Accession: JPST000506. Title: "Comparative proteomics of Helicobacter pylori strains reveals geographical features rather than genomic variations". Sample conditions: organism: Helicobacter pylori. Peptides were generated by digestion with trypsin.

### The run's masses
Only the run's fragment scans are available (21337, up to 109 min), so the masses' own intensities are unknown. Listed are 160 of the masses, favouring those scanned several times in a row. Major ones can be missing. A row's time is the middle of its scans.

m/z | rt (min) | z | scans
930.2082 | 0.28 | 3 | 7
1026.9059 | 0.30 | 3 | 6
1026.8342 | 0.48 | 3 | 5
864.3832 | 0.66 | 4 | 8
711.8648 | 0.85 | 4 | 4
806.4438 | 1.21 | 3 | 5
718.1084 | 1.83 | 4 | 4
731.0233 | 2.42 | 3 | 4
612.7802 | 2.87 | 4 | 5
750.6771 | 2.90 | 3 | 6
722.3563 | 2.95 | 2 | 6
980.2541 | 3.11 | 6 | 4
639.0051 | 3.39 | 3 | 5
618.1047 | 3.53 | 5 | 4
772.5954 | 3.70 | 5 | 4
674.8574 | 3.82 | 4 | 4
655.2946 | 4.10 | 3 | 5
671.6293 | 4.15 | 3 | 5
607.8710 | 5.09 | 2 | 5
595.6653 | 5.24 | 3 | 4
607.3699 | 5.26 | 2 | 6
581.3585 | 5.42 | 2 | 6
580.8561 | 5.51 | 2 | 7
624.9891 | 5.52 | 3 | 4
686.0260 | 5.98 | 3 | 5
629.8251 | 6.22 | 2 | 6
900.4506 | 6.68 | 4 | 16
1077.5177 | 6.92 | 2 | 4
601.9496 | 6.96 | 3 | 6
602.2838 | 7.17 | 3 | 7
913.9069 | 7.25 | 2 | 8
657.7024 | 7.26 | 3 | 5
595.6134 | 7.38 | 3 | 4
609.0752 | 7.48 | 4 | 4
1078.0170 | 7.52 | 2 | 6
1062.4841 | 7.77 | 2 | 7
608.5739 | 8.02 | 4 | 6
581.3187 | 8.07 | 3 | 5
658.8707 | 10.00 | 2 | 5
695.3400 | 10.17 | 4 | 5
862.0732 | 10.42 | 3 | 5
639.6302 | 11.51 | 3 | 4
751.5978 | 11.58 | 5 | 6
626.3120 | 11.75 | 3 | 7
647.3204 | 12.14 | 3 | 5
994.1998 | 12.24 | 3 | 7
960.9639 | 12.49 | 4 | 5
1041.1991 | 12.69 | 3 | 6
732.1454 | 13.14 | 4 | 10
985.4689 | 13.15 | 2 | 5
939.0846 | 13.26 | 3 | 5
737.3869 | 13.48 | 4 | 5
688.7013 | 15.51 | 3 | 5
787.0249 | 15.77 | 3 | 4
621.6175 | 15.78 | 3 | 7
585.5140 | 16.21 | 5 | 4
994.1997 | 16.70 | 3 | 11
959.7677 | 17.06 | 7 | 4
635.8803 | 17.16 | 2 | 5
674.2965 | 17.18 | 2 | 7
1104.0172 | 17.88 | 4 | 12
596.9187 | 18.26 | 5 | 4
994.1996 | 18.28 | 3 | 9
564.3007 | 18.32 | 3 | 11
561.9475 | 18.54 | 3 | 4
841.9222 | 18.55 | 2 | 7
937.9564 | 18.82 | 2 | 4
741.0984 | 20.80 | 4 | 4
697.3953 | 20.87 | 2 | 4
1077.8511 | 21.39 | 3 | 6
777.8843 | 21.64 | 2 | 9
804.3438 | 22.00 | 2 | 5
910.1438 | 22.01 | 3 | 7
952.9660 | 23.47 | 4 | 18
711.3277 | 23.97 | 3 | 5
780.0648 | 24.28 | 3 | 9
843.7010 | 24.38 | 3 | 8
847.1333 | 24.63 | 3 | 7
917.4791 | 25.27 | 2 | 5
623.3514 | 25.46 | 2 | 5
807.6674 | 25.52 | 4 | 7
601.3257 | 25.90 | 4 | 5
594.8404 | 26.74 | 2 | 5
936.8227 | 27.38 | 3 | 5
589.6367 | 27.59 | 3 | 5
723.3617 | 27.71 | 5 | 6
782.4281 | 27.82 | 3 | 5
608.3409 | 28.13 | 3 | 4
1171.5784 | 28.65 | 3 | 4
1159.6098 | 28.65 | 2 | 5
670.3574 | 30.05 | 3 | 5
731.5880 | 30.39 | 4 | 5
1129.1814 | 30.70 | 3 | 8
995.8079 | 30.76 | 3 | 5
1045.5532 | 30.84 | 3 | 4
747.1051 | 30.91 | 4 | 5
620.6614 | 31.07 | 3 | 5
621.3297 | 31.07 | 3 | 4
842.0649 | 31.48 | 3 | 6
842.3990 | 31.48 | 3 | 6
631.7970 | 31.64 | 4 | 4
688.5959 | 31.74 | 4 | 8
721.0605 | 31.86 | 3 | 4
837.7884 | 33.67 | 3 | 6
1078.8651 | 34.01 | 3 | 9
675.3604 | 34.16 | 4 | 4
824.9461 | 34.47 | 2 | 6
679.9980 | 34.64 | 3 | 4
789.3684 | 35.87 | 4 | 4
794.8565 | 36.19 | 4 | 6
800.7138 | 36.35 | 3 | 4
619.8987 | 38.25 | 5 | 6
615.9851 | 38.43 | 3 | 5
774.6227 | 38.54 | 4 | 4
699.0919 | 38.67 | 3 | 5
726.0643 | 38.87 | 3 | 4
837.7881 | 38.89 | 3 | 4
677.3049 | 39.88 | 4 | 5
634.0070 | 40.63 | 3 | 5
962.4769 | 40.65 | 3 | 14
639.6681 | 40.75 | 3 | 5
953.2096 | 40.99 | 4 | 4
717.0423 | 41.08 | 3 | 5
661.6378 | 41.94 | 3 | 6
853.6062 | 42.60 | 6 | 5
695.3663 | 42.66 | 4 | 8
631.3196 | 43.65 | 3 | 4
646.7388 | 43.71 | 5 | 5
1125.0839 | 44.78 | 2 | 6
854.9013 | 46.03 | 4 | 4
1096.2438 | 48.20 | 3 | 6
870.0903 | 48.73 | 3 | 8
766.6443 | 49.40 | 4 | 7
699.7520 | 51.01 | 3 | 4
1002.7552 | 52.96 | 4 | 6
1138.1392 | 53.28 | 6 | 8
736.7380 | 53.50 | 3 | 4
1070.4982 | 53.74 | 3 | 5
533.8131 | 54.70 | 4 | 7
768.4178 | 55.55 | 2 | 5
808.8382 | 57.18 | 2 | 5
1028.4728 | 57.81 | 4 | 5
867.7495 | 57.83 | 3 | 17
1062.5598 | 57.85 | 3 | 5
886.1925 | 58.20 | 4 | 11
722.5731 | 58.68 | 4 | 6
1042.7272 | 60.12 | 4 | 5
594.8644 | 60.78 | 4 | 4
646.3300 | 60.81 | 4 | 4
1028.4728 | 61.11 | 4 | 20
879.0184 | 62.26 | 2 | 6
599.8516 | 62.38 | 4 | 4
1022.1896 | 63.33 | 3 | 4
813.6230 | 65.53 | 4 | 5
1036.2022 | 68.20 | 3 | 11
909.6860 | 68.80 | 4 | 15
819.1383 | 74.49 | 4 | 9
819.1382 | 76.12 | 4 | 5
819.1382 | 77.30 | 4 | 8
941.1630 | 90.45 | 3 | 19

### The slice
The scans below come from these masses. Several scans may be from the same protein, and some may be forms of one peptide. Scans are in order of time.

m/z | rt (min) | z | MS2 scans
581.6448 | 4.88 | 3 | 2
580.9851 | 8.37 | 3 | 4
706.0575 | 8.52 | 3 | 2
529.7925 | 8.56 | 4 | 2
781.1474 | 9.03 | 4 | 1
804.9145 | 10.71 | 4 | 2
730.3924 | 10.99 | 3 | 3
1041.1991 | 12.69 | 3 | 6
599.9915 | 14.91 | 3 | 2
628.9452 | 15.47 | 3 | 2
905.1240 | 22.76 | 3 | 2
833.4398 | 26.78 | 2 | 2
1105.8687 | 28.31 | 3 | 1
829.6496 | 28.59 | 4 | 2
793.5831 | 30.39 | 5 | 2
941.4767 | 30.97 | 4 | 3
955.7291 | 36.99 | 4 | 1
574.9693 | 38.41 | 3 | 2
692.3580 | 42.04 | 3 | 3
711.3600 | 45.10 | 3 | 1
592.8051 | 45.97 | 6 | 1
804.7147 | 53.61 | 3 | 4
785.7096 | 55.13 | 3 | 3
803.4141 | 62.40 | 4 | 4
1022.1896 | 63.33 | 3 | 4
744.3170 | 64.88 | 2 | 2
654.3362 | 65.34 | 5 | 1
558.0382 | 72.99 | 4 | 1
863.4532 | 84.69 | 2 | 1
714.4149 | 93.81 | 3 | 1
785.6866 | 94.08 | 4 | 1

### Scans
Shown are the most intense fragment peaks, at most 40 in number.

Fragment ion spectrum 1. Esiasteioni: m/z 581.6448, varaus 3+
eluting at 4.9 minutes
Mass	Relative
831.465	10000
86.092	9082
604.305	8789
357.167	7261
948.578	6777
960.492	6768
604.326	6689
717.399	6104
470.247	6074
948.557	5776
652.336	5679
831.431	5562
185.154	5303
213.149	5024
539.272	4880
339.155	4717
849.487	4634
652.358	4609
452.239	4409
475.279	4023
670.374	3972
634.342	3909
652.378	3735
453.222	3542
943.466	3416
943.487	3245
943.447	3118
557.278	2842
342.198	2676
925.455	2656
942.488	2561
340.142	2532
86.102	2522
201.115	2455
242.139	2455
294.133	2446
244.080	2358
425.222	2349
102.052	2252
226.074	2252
Candidate: QLDLISLENLENTLK (high)
Peak assignments:
mz,ion
475.279,y4
604.326,y5
960.492,y8
670.374,b6
942.488,y8-H2O
943.466,y8-NH3
652.358,b6-H2O
342.198,internal LDL

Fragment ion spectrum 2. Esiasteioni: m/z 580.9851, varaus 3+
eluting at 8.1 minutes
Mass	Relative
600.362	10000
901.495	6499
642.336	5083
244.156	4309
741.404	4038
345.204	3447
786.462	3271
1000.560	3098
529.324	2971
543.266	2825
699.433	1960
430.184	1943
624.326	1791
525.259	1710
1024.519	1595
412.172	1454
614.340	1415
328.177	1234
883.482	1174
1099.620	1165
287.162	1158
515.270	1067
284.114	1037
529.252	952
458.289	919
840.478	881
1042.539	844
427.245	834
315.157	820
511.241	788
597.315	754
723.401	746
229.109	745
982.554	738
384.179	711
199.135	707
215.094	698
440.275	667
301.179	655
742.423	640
Candidate: SGGIDLVVVDSVAALTPK (high)
Peak assignments:
mz,ion
345.204,y3
458.289,y4
529.324,y5
600.362,y6
699.433,y7
786.462,y8
901.495,y9
1000.560,y10
1099.620,y11
315.157,b4
430.184,b5
543.266,b6
642.336,b7
741.404,b8
840.478,b9
1042.539,b11
328.177,y3-NH3
440.275,y4-H2O
883.482,y9-H2O
982.554,y10-H2O
412.172,b5-H2O
525.259,b6-H2O
624.326,b7-H2O
723.401,b8-H2O
1024.519,b11-H2O
614.340,a7

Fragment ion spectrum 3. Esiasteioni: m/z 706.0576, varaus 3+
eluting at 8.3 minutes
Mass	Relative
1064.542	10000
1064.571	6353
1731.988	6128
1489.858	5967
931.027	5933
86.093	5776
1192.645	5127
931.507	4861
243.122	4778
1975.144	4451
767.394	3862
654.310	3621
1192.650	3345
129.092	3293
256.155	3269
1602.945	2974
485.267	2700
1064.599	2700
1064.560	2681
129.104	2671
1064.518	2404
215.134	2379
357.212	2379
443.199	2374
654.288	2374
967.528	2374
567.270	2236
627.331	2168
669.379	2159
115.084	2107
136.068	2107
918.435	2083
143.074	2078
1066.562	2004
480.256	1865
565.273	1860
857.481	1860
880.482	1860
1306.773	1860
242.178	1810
Candidate: AALEEILALKPSLLSFSADK (low); AALEEILALKPSLISFSADK (low)
These differ only by I and L, which have the same mass.
Peak assignments for the first candidate:
mz,ion
567.270,y5
654.310,y6
767.394,y7
880.482,y8
967.528,y9
1064.560,y10
1192.650,y11
1489.858,y14
1602.945,y15
1731.988,y16
931.027,y17++
627.331,b6
857.481,y16-H2O++
86.093,imm L/I

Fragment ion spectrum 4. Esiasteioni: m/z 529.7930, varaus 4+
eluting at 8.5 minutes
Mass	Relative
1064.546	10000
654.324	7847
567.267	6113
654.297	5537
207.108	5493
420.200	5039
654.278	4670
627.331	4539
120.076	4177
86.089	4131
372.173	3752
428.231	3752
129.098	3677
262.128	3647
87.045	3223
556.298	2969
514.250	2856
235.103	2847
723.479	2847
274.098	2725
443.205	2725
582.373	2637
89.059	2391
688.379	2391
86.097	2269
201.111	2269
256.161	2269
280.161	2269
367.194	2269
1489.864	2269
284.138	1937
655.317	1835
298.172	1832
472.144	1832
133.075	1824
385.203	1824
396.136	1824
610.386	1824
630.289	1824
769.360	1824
Candidate: AALEEILALKPSLLSFSADK (low); AALEEILALKPSLISFSADK (low)
These differ only by I and L, which have the same mass.
Peak assignments for the first candidate:
mz,ion
420.200,y4
567.267,y5
284.138,y5++
654.297,y6
1064.546,y10
1489.864,y14
256.161,b3
385.203,b4
514.250,b5
627.331,b6
367.194,b4-H2O
274.098,internal SAD
280.161,internal PSL-H2O
298.172,internal PSL
372.173,internal LEE
443.205,internal ALEE
86.097,imm L/I
120.076,imm F

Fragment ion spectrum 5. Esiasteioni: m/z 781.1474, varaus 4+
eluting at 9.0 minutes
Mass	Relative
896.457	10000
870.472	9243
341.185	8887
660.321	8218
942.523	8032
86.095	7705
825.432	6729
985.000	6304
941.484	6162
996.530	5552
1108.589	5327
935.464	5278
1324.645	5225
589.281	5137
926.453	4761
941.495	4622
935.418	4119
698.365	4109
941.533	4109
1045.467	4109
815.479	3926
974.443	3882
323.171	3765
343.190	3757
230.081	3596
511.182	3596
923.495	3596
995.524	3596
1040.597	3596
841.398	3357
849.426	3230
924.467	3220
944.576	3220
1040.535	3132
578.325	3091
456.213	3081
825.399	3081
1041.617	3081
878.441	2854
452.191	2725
Candidate: APYTDLPIAVLVNGGSASASEIVAGALQDH[+57.0215]K (very low); APYTDLPIAVLVNGGSASASEIVAGALQD[+57.0215]HK (very low)
The site of the modification is ambiguous.
Peak assignments for the first candidate:
mz,ion
896.457,y8
995.524,y9
698.365,y13++
849.426,y17++
878.441,y8-H2O
926.453,y19-NH3++
86.095,imm L/I

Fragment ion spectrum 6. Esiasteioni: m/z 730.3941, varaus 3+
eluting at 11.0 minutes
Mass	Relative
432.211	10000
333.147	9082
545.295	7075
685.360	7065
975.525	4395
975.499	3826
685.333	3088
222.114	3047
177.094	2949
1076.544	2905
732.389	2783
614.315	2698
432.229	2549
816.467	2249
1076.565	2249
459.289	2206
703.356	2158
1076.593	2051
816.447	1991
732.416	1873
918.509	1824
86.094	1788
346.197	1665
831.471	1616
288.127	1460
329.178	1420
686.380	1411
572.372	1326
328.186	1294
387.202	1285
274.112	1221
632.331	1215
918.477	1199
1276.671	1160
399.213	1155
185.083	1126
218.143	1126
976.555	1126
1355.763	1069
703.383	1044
Candidate: no confident match

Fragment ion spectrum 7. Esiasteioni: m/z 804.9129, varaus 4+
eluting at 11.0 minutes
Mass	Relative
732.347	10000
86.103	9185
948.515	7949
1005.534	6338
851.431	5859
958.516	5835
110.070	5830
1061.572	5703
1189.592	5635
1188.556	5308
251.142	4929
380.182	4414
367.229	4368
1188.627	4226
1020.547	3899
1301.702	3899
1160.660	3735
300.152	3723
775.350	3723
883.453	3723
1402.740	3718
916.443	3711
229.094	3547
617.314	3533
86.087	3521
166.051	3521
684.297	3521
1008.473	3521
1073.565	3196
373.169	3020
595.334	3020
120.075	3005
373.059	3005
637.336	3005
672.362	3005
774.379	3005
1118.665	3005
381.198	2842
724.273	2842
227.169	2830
Candidate: IHEILEREPAIVDGELTLDDAIHTIEFK (high)
Peak assignments:
mz,ion
958.516,y8
1073.565,y9
1188.556,y10
1402.740,y12
380.182,b3
1020.547,b8
1188.627,b10
1301.702,b11
851.431,b15++
300.152,internal GEL
110.070,imm H

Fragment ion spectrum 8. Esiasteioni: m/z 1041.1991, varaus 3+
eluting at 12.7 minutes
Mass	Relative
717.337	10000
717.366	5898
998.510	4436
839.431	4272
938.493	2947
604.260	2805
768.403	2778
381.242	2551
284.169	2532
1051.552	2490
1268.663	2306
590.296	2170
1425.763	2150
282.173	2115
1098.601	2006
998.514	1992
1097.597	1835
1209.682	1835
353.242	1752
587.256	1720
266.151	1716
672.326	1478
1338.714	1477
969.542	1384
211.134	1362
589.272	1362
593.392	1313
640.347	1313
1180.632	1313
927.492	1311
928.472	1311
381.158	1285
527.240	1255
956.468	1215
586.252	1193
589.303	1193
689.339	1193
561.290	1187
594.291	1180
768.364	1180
Candidate: [+57.0215]-APYTDLPIAVLVNGGSASASEIVAGALQDHK (very low); APYTD[+57.0215]LPIAVLVNGGSASASEIVAGALQDHK (very low)
The site of the modification is ambiguous.
Peak assignments for the first candidate:
mz,ion
284.169,y2
640.347,y5
768.403,y7
839.431,y8
938.493,y9
1180.632,y11
1338.714,y13
1097.597,y23++
928.472,b8
1098.601,b10
587.256,b5-H2O

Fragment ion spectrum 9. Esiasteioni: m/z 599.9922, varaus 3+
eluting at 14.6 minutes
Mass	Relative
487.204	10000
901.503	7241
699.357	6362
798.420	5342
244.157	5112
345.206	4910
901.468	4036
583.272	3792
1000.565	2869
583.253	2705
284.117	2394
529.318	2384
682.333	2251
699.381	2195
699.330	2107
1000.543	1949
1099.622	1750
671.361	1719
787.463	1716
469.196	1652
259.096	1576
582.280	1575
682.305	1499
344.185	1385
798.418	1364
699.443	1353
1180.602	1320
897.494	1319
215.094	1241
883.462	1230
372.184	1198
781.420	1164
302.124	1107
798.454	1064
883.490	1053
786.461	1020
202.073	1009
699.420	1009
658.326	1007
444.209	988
Candidate: [+57.0215]-SGGIDLVVVDSVAALTPK (very low)
Peak assignments:
mz,ion
345.206,y3
699.443,y7
786.461,y8
901.503,y9
1000.565,y10
1099.622,y11
259.096,b3
372.184,b4
487.204,b5
699.357,b7
798.420,b8
897.494,b9
883.490,y9-H2O
469.196,b5-H2O
582.280,b6-H2O
1180.602,b12-H2O
671.361,a7

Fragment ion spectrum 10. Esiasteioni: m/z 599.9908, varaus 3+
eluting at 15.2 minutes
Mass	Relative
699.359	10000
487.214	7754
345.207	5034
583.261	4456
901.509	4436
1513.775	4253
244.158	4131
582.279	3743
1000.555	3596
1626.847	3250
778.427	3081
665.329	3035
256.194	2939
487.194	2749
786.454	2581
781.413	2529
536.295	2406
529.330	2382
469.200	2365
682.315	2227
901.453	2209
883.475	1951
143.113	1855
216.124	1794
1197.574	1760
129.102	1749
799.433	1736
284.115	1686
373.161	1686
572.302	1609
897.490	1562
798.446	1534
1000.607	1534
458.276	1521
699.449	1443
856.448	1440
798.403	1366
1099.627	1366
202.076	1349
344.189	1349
Candidate: SGGID[+57.0215]LVVVDSVAALTPK (very low); [+57.0215]-SGGIDLVVVDSVAALTPK (very low)
The site of the modification is ambiguous.
Peak assignments for the first candidate:
mz,ion
345.207,y3
529.330,y5
699.449,y7
786.454,y8
901.509,y9
1000.555,y10
1099.627,y11
487.214,b5
699.359,b7
798.446,b8
897.490,b9
129.102,y1-H2O
883.475,y9-H2O
469.200,b5-H2O
582.279,b6-H2O

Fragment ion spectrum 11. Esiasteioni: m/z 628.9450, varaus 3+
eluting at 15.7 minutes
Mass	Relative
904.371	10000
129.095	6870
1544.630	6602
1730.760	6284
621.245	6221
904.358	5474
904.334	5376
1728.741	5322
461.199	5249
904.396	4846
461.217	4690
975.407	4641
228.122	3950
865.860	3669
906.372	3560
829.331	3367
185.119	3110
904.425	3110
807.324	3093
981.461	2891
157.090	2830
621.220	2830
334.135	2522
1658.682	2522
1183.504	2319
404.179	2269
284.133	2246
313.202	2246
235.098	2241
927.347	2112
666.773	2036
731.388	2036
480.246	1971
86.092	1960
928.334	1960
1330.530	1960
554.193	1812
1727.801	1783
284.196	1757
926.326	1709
Candidate: GVALVDFWAPWC[+57.0215]GPC[+57.0215]K with a sodium ion in place of a proton (+21.982 Da) (unlocalised) (low)
Peak assignments:
mz,ion
461.217,y4
621.245,y5
807.324,y6
904.371,y7
975.407,y8
1544.630,y12
1728.741,y14
981.461,b9
284.196,internal VAL

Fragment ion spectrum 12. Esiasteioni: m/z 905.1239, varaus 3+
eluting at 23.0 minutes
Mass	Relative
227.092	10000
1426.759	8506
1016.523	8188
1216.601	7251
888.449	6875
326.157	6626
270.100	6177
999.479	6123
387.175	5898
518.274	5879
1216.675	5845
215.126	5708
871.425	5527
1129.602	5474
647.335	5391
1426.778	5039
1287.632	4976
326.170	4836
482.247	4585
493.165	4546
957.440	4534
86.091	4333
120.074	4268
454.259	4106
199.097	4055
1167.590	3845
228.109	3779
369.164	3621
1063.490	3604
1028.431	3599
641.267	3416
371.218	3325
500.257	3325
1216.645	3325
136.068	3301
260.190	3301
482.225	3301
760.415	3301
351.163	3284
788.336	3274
Candidate: EISGIFLSNGPGDPLSLQQEIEEIK (high)
Peak assignments:
mz,ion
518.274,y4
1016.523,y8
1129.602,y9
1216.645,y10
1426.778,y12
647.335,b6
760.415,b7
1287.632,b13
871.425,y7-NH3
500.257,y8-NH3++
326.170,internal DPL

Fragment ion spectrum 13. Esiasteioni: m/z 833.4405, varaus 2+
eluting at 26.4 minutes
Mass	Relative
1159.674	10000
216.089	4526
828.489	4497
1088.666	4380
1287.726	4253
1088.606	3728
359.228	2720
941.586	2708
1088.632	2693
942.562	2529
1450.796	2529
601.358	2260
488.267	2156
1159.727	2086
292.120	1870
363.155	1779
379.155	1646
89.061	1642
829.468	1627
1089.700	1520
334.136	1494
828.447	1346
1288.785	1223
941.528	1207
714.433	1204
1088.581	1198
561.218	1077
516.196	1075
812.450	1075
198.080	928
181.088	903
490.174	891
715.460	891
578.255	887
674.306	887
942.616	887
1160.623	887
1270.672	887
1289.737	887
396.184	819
Candidate: TNYQAFLNLLEIAR (very high)
Peak assignments:
mz,ion
601.358,y5
714.433,y6
828.489,y7
941.586,y8
1088.632,y9
1159.674,y10
1287.726,y11
1450.796,y12
379.155,b3
578.255,b5
561.218,b5-NH3
1160.623,b10-H2O

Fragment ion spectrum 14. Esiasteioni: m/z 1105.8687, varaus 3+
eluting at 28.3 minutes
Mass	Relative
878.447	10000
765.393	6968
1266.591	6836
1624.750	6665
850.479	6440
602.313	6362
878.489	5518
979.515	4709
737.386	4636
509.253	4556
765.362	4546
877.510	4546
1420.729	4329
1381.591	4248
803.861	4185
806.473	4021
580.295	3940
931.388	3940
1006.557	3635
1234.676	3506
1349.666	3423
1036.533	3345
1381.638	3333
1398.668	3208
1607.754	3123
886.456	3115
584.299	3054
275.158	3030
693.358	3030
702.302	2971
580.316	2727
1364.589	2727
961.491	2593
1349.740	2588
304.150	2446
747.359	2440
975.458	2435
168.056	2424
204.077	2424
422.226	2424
Candidate: RVSSATYITGDDDKDLASADDIEALIASFGAK (high)
Peak assignments:
mz,ion
580.316,y6
806.473,y8
877.510,y9
1006.557,y10
1234.676,y12
1420.729,y14
765.393,b7
878.489,b8
979.515,b9
1036.533,b10
1266.591,b12
1381.638,b13
1624.750,b15
961.491,b9-H2O
1364.589,b13-NH3
803.861,b15-H2O++
975.458,b19-NH3++
850.479,a8

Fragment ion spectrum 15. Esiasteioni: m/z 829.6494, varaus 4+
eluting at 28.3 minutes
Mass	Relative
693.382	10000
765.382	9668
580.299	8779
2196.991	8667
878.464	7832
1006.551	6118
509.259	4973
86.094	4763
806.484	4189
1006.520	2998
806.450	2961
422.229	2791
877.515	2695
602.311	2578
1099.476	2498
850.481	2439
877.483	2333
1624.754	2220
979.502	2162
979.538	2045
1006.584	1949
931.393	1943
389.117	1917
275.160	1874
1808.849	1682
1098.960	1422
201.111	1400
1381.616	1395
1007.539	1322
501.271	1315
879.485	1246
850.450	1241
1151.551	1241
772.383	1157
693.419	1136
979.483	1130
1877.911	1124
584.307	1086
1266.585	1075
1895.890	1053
The same neutral mass as scan 14, at another charge and at about the same time. Shared peaks include scan 14's b7, b12, b13, b15, y8, y9 and y10.
Candidate: RVSSATYITGDDDKDLASADDIEALIASFGAK (very high)
Peak assignments:
mz,ion
422.229,y4
509.259,y5
580.299,y6
693.382,y7
806.484,y8
877.515,y9
1006.551,y10
501.271,b5
602.311,b6
765.382,b7
878.464,b8
979.538,b9
1151.551,b11
1266.585,b12
1381.616,b13
1624.754,b15
1808.849,b17
1895.890,b18
2196.991,b21
584.307,b6-H2O
1877.911,b18-H2O
86.094,imm L/I

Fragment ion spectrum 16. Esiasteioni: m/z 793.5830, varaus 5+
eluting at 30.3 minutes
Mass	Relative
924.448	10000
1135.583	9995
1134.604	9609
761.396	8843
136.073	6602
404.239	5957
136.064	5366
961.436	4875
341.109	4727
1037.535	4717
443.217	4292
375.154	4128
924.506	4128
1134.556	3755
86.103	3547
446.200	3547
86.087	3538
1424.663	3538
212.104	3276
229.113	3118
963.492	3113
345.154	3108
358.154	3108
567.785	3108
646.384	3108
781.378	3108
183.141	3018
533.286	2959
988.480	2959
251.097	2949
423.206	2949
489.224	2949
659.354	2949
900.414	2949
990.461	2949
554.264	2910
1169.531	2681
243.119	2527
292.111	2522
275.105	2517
Candidate: NPYAFFQNHTQAHIEPTILDLDYTPLYDLESGIK (low)
Peak assignments:
mz,ion
533.286,y5
646.384,y6
761.396,y7
924.448,y8
1037.535,y9
1134.604,y10
212.104,b2
446.200,b4
990.461,b17-NH3++
136.073,imm Y

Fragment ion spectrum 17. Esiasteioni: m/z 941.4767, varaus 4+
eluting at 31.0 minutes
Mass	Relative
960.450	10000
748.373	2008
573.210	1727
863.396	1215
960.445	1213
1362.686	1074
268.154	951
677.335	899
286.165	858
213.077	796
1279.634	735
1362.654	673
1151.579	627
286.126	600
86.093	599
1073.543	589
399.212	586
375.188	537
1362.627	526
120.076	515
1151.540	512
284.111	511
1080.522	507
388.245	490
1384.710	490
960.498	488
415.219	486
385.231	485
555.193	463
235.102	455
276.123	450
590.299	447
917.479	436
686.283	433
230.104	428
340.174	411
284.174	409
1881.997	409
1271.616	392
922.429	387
Candidate: VSVVFQSFGFVPIETPHLEYAQTLLPDASSDIQK (low)
Peak assignments:
mz,ion
388.245,y3
590.299,y5
677.335,y6
748.373,y7
863.396,y8
960.450,y9
1073.543,y10
1080.522,b10-H2O
573.210,internal PDASSD
86.093,imm L/I

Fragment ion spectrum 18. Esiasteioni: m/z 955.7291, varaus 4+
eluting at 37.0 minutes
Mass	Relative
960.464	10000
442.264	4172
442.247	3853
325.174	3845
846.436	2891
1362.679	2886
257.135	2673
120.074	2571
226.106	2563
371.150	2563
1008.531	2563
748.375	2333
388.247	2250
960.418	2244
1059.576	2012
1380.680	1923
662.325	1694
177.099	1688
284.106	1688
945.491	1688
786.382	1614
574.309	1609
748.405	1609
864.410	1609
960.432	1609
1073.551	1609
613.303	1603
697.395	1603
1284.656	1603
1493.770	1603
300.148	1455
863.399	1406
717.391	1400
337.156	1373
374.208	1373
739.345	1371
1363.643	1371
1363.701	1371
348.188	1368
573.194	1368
Candidate: [+57.0215]-VSVVFQSFGFVPIETPHLEYAQTLLPDASSDIQK (low)
Peak assignments:
mz,ion
748.375,y7
863.399,y8
960.464,y9
1073.551,y10
442.264,b4
717.391,b6
1008.531,b9

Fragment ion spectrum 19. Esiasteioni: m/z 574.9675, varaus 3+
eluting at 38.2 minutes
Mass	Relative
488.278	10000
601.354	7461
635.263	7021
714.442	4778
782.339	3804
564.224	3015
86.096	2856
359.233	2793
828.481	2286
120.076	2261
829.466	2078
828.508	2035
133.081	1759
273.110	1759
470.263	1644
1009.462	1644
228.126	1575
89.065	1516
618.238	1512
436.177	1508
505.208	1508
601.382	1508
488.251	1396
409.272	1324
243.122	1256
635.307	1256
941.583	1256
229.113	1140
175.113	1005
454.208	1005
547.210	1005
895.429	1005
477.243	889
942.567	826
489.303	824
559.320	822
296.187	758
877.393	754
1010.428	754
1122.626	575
Candidate: [+57.0215]-TNYQAFLNLLEIAR (low)
Peak assignments:
mz,ion
175.113,y1
359.233,y3
488.278,y4
601.354,y5
714.442,y6
828.481,y7
436.177,b3
635.263,b5
782.339,b6
895.429,b7
1009.462,b8
470.263,y4-H2O
547.210,b4-NH3
618.238,b5-NH3
86.096,imm L/I

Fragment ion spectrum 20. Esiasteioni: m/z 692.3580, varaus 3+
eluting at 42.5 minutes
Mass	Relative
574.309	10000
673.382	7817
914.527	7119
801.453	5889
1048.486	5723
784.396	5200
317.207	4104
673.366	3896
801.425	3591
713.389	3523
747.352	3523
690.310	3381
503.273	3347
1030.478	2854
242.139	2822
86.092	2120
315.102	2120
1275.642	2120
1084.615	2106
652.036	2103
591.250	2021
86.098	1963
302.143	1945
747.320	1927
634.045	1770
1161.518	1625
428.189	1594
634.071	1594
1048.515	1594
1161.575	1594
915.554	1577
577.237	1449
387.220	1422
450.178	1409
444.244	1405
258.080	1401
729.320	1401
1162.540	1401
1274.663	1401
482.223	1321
Candidate: LGPC[+57.0215]YVGPFGLLQVAADGIK (very high)
Peak assignments:
mz,ion
503.273,y5
574.309,y6
673.382,y7
801.453,y8
914.527,y9
1084.615,y11
428.189,b4
591.250,b5
690.310,b6
747.352,b7
1048.486,b10
1161.575,b11
1274.663,b12
729.320,b7-H2O
1030.478,b10-H2O
577.237,internal PC[+57.0215]YVG
86.098,imm L/I

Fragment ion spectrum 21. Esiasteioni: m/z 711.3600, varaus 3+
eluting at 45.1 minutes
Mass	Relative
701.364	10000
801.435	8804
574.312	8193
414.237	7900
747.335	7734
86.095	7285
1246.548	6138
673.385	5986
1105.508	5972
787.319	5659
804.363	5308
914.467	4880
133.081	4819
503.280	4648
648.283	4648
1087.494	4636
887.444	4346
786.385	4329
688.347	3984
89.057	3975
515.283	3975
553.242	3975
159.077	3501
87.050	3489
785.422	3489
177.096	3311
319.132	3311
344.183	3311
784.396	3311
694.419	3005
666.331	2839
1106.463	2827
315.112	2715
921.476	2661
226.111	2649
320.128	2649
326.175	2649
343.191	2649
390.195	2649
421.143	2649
Candidate: [+57.0215]-LGPC[+57.0215]YVGPFGLLQVAADGIK (low)
Peak assignments:
mz,ion
503.280,y5
574.312,y6
673.385,y7
801.435,y8
648.283,b5
747.335,b6
804.363,b7
1105.508,b10
414.237,y4-H2O
1087.494,b10-H2O
315.112,internal GPC[+57.0215]
86.095,imm L/I

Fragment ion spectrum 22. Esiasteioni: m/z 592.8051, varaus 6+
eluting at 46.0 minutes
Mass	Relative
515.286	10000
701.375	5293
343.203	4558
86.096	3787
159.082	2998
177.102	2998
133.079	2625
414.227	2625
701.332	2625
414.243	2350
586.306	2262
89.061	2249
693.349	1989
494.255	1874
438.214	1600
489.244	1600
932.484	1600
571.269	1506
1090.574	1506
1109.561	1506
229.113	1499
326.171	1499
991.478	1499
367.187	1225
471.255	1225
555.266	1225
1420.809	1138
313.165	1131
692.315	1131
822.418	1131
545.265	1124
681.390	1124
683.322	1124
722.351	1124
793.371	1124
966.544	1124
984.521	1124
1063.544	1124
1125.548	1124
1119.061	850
Candidate: ESVSVAHVEAVSKLPSKEELMGMLLSVWTAPAR (low)
Peak assignments:
mz,ion
343.203,y3
414.243,y4
515.286,y5
701.375,y6
991.478,b10-H2O
1090.574,b11-H2O
571.269,internal PSKEE
86.096,imm L/I

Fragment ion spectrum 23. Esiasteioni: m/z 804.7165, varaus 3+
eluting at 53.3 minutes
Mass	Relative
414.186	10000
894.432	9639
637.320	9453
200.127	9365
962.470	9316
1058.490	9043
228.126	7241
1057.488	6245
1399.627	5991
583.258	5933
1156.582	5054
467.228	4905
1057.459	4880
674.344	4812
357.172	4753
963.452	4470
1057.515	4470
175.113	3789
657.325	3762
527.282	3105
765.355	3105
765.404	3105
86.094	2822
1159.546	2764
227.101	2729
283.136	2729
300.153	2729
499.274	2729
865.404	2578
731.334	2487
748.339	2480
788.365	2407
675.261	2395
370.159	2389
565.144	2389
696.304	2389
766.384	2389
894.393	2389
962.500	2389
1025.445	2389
Candidate: [+57.0215]-GLADIFPEINEVYEQGLYER (very low); GLAD[+57.0215]IFPEINEVYEQGLYER (very low)
The site of the modification is ambiguous.
Peak assignments for the first candidate:
mz,ion
467.228,y3
637.320,y5
765.404,y6
894.432,y7
1057.488,y8
1156.582,y9
1399.627,y11
1057.515,y17++
527.282,b5
674.344,b6
300.153,internal LAD
86.094,imm L/I

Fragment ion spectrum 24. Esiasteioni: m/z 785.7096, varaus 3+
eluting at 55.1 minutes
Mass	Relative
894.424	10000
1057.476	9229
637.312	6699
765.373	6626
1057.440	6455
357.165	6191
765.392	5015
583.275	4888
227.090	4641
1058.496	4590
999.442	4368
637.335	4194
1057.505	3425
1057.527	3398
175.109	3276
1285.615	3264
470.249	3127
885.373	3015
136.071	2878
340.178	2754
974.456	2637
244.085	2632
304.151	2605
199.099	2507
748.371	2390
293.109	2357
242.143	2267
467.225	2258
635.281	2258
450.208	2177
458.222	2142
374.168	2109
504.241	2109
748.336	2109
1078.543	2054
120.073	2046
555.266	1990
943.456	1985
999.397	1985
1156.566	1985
Candidate: GLADIFPEINEVYEQGLYER (high)
Peak assignments:
mz,ion
467.225,y3
637.335,y5
765.392,y6
894.424,y7
1057.505,y8
1156.566,y9
1285.615,y10
943.456,y15++
748.371,y6-NH3
583.275,internal PEINE

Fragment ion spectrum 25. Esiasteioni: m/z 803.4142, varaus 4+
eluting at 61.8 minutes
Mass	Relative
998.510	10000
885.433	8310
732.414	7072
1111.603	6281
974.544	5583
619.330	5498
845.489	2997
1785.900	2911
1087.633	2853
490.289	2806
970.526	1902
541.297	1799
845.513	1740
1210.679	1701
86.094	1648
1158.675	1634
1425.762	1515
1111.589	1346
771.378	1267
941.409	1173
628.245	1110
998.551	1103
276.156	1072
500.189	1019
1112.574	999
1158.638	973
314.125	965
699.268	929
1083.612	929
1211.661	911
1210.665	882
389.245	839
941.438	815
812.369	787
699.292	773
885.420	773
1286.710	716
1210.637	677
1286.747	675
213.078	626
Candidate: RLGVDTENLLVSQPDTGEQALEILETITR (high)
Peak assignments:
mz,ion
389.245,y3
490.289,y4
619.330,y5
732.414,y6
845.513,y7
974.544,y8
1087.633,y9
1158.675,y10
1286.747,y11
1785.900,y16
541.297,b5
885.433,b8
998.510,b9
1111.603,b10
1210.679,b11
1425.762,b13
1211.661,y22-H2O++
970.526,a9
1083.612,a10
86.094,imm L/I

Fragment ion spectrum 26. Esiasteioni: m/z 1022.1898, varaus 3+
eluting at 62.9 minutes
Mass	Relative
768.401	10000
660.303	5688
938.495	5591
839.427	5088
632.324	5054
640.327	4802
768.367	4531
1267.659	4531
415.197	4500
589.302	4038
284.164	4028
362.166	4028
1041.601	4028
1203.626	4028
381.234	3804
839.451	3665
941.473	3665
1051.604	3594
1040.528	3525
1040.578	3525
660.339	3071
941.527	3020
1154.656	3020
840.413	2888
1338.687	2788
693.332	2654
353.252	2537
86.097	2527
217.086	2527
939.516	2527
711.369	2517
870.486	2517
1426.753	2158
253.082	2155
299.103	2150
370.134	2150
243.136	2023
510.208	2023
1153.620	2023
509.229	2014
Candidate: APYTNLPIAVLVNGGSASASEIVAGALQDHK isolated at M+1 (moderate); APYTDLPIAVLVNGGSASASEIVAGALQDHK (very low)
The evidence is split between these peptides.
Peak assignments for the first candidate:
mz,ion
711.369,y6
768.401,y7
839.427,y8
938.495,y9
1051.604,y10
1267.659,y12
1338.687,y13
660.339,b6
870.486,b8
941.527,b9
1040.578,b10
840.413,y18-H2O++
415.197,b4-H2O
589.302,internal PYTNL
86.097,imm L/I

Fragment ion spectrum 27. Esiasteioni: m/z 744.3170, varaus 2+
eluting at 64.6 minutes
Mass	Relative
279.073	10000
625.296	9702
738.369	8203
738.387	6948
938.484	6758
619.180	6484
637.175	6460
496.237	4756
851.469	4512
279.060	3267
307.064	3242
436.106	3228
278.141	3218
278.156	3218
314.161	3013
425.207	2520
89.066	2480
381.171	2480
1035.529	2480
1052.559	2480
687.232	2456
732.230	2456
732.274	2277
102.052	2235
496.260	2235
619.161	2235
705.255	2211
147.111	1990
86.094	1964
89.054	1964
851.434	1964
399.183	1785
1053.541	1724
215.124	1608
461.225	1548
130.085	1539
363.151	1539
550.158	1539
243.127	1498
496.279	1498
Candidate: C[+57.0215]YEN[-17.0265]SLLEAFMK (moderate)
Peak assignments:
mz,ion
147.111,y1
278.156,y2
496.260,y4
625.296,y5
738.387,y6
851.469,y7
938.484,y8
1035.529,y9
550.158,b4
130.085,y1-NH3
619.180,b5-H2O
732.274,b6-H2O
86.094,imm L/I

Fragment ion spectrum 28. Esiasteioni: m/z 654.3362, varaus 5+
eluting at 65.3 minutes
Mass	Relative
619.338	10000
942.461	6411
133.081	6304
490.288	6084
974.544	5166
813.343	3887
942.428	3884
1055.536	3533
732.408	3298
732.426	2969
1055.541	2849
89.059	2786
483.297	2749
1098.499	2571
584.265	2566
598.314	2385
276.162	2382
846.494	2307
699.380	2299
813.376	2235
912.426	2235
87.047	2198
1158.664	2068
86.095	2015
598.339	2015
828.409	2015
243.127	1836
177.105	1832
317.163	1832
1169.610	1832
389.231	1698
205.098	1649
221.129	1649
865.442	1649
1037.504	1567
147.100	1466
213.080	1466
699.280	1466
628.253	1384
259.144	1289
Candidate: [+57.0215]-RLGVDTENLLVSQPDTGEQALEILETITR (very low)
Peak assignments:
mz,ion
276.162,y2
490.288,y4
619.338,y5
732.426,y6
974.544,y8
1158.664,y10
483.297,b4
598.339,b5
699.380,b6
828.409,b7
942.461,b8
1055.541,b9
1055.536,b19++
259.144,y2-NH3
628.253,internal PDTGEQ
86.095,imm L/I

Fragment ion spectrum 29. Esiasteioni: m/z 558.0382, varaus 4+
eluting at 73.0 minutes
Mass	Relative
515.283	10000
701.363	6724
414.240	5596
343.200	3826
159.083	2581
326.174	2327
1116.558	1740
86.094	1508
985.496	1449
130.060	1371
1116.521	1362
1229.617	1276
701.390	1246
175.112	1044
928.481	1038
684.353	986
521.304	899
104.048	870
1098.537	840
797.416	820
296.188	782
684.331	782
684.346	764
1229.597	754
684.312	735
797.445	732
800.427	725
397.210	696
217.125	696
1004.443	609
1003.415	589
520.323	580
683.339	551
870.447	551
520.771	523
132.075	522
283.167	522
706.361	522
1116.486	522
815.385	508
Candidate: LPSKEELMGMLLSVWTAPAR (high)
Peak assignments:
mz,ion
343.200,y3
414.240,y4
515.283,y5
701.363,y6
800.427,y7
684.353,b6
797.445,b7
928.481,b8
985.496,b9
1116.558,b10
1229.617,b11
326.174,y3-NH3
397.210,y4-NH3
684.346,y6-NH3
870.447,y8-NH3
1098.537,b10-H2O
706.361,b13-H2O++
86.094,imm L/I

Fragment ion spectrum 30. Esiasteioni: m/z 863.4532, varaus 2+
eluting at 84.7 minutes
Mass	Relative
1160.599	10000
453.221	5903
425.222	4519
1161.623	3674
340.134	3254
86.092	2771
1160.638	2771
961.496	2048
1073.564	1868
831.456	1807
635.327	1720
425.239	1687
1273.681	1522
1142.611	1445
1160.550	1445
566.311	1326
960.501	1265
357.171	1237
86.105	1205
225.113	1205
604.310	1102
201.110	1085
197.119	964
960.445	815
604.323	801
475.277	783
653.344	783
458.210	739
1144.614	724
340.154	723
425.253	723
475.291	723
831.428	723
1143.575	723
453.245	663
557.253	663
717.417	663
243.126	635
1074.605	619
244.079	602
Compared with scan 1, the neutral mass is about 17.02 Da lighter. Shared peaks include scan 1's y4, y5 and y8. Moved by the same mass: that scan's b6 to 653.344.
Candidate: [-17.0265]-QLDLISLENLENTLK (very high)
Peak assignments:
mz,ion
475.291,y4
604.323,y5
717.417,y6
831.456,y7
960.501,y8
1073.564,y9
1160.599,y10
1273.681,y11
340.154,b3
453.221,b4
566.311,b5
653.344,b6
1142.611,y10-H2O
1143.575,y10-NH3
635.327,b6-H2O
357.171,internal LEN

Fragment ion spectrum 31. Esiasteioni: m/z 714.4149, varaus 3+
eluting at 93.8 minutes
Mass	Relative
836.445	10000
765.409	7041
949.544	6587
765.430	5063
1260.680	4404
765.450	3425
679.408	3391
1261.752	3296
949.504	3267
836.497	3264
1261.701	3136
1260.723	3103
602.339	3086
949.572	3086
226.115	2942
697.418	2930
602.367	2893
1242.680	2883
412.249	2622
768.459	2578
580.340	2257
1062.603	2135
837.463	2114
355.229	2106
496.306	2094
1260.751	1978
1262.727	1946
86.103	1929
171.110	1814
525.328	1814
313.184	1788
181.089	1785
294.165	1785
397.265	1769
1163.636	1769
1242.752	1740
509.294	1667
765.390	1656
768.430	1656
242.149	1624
Candidate: ATALGLAVAIPTLIAYNSLLR (high)
Peak assignments:
mz,ion
602.367,y5
765.430,y6
949.544,y8
1260.723,y11
949.572,y18++
697.418,b8
768.459,b9
226.115,b3-H2O
580.340,b7-H2O
679.408,b8-H2O
242.149,internal ALG

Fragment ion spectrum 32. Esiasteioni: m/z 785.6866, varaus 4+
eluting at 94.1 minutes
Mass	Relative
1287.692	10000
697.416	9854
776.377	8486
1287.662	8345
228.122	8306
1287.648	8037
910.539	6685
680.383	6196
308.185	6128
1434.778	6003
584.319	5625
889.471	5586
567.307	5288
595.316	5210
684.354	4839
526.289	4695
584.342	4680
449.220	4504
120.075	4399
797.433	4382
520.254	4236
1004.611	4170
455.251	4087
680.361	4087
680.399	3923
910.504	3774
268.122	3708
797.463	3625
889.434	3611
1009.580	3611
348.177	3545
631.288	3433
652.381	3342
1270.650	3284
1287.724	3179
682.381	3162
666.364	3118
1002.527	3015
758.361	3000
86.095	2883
Candidate: LNLSGVIPPIFASALLVFPSTILQQATSNK (low)
Peak assignments:
mz,ion
776.377,y7
889.471,y8
1287.692,y12
1434.778,y13
584.342,b6
697.416,b7
1004.611,b10
1270.650,y12-NH3
567.307,b6-NH3
680.399,b7-NH3
86.095,imm L/I

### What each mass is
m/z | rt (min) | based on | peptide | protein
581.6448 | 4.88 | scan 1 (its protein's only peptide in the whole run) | QLDLISLENLENTLK | Restriction endonuclease (A0AB73RWL7) (rests on one peptide)
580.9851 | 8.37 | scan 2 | SGGIDLVVVDSVAALTPK | recA
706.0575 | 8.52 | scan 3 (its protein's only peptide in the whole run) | AALEEILALKPSLLSFSADK (I or L uncertain) | selA (rests on one peptide)
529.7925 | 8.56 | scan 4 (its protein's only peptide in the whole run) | AALEEILALKPSLLSFSADK (I or L uncertain) | selA (rests on one peptide)
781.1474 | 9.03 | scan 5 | APYTDLPIAVLVNGGSASASEIVAGALQDH[+57.0215]K (only a guess) | PDZ domain-containing protein (A0A7K1NZ75) (or a close relative), if the peptide is right
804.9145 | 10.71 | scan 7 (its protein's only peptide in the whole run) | IHEILEREPAIVDGELTLDDAIHTIEFK | ABC transporter ATP-binding protein (A0AAE7PEM3) (or a close relative) (rests on one peptide)
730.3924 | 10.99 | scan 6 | not assigned | -
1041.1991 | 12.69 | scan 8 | [+57.0215]-APYTDLPIAVLVNGGSASASEIVAGALQDHK (only a guess) | PDZ domain-containing protein (A0A7K1NZ75) (or a close relative), if the peptide is right
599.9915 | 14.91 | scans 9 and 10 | [+57.0215]-SGGIDLVVVDSVAALTPK (only a guess) | recA, if the peptide is right
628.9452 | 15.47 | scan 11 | GVALVDFWAPWC[+57.0215]GPC[+57.0215]K, carrying a sodium ion in place of a proton (+21.982 Da) at an undetermined site (only a guess) | trxA, if the peptide is right
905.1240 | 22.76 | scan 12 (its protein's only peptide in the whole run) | EISGIFLSNGPGDPLSLQQEIEEIK | carA (rests on one peptide)
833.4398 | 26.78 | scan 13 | TNYQAFLNLLEIAR | rfaD
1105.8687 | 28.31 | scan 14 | RVSSATYITGDDDKDLASADDIEALIASFGAK | Chemotaxis protein (A0AAE7PHN8)
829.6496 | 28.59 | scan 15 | RVSSATYITGDDDKDLASADDIEALIASFGAK | Chemotaxis protein (A0AAE7PHN8)
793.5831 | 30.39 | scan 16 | NPYAFFQNHTQAHIEPTILDLDYTPLYDLESGIK (uncertain) | rfaD, if the peptide is right
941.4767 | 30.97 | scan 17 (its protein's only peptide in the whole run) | VSVVFQSFGFVPIETPHLEYAQTLLPDASSDIQK (uncertain) | hisS, if the peptide is right (rests on one peptide)
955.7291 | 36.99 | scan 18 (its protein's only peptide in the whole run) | [+57.0215]-VSVVFQSFGFVPIETPHLEYAQTLLPDASSDIQK (only a guess) | hisS, if the peptide is right (rests on one peptide)
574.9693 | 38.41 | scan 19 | [+57.0215]-TNYQAFLNLLEIAR (only a guess) | rfaD, if the peptide is right
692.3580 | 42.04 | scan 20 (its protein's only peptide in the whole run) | LGPC[+57.0215]YVGPFGLLQVAADGIK | nuoH (rests on one peptide)
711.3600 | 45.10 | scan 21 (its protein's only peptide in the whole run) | [+57.0215]-LGPC[+57.0215]YVGPFGLLQVAADGIK (only a guess) | nuoH, if the peptide is right (rests on one peptide)
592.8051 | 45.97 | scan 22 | ESVSVAHVEAVSKLPSKEELMGMLLSVWTAPAR (uncertain) | rplJ, if the peptide is right
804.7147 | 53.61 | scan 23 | [+57.0215]-GLADIFPEINEVYEQGLYER (only a guess) | parB, if the peptide is right
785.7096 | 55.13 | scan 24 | GLADIFPEINEVYEQGLYER | parB
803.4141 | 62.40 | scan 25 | RLGVDTENLLVSQPDTGEQALEILETITR | recA
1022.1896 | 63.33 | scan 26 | APYTNLPIAVLVNGGSASASEIVAGALQDHK isolated at M+1 (uncertain) | PDZ domain-containing protein (A0A7K1NZ75), if the peptide is right
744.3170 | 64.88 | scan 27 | C[+57.0215]YEN[-17.0265]SLLEAFMK (uncertain) | parB, if the peptide is right
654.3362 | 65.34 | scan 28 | [+57.0215]-RLGVDTENLLVSQPDTGEQALEILETITR (only a guess) | recA, if the peptide is right
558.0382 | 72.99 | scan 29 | LPSKEELMGMLLSVWTAPAR | rplJ
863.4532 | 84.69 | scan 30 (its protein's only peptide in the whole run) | [-17.0265]-QLDLISLENLENTLK | Restriction endonuclease (A0AB73RWL7) (rests on one peptide)
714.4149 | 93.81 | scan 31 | ATALGLAVAIPTLIAYNSLLR | exbB
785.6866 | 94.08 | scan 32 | LNLSGVIPPIFASALLVFPSTILQQATSNK (uncertain) | secY, if the peptide is right

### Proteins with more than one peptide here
- Scans 2 and 25: 2 peptides of Protein RecA (recA, P42445). These scans cover residues 107-153 of its 347 residues. Scans 9, 10 and 28 may belong here too.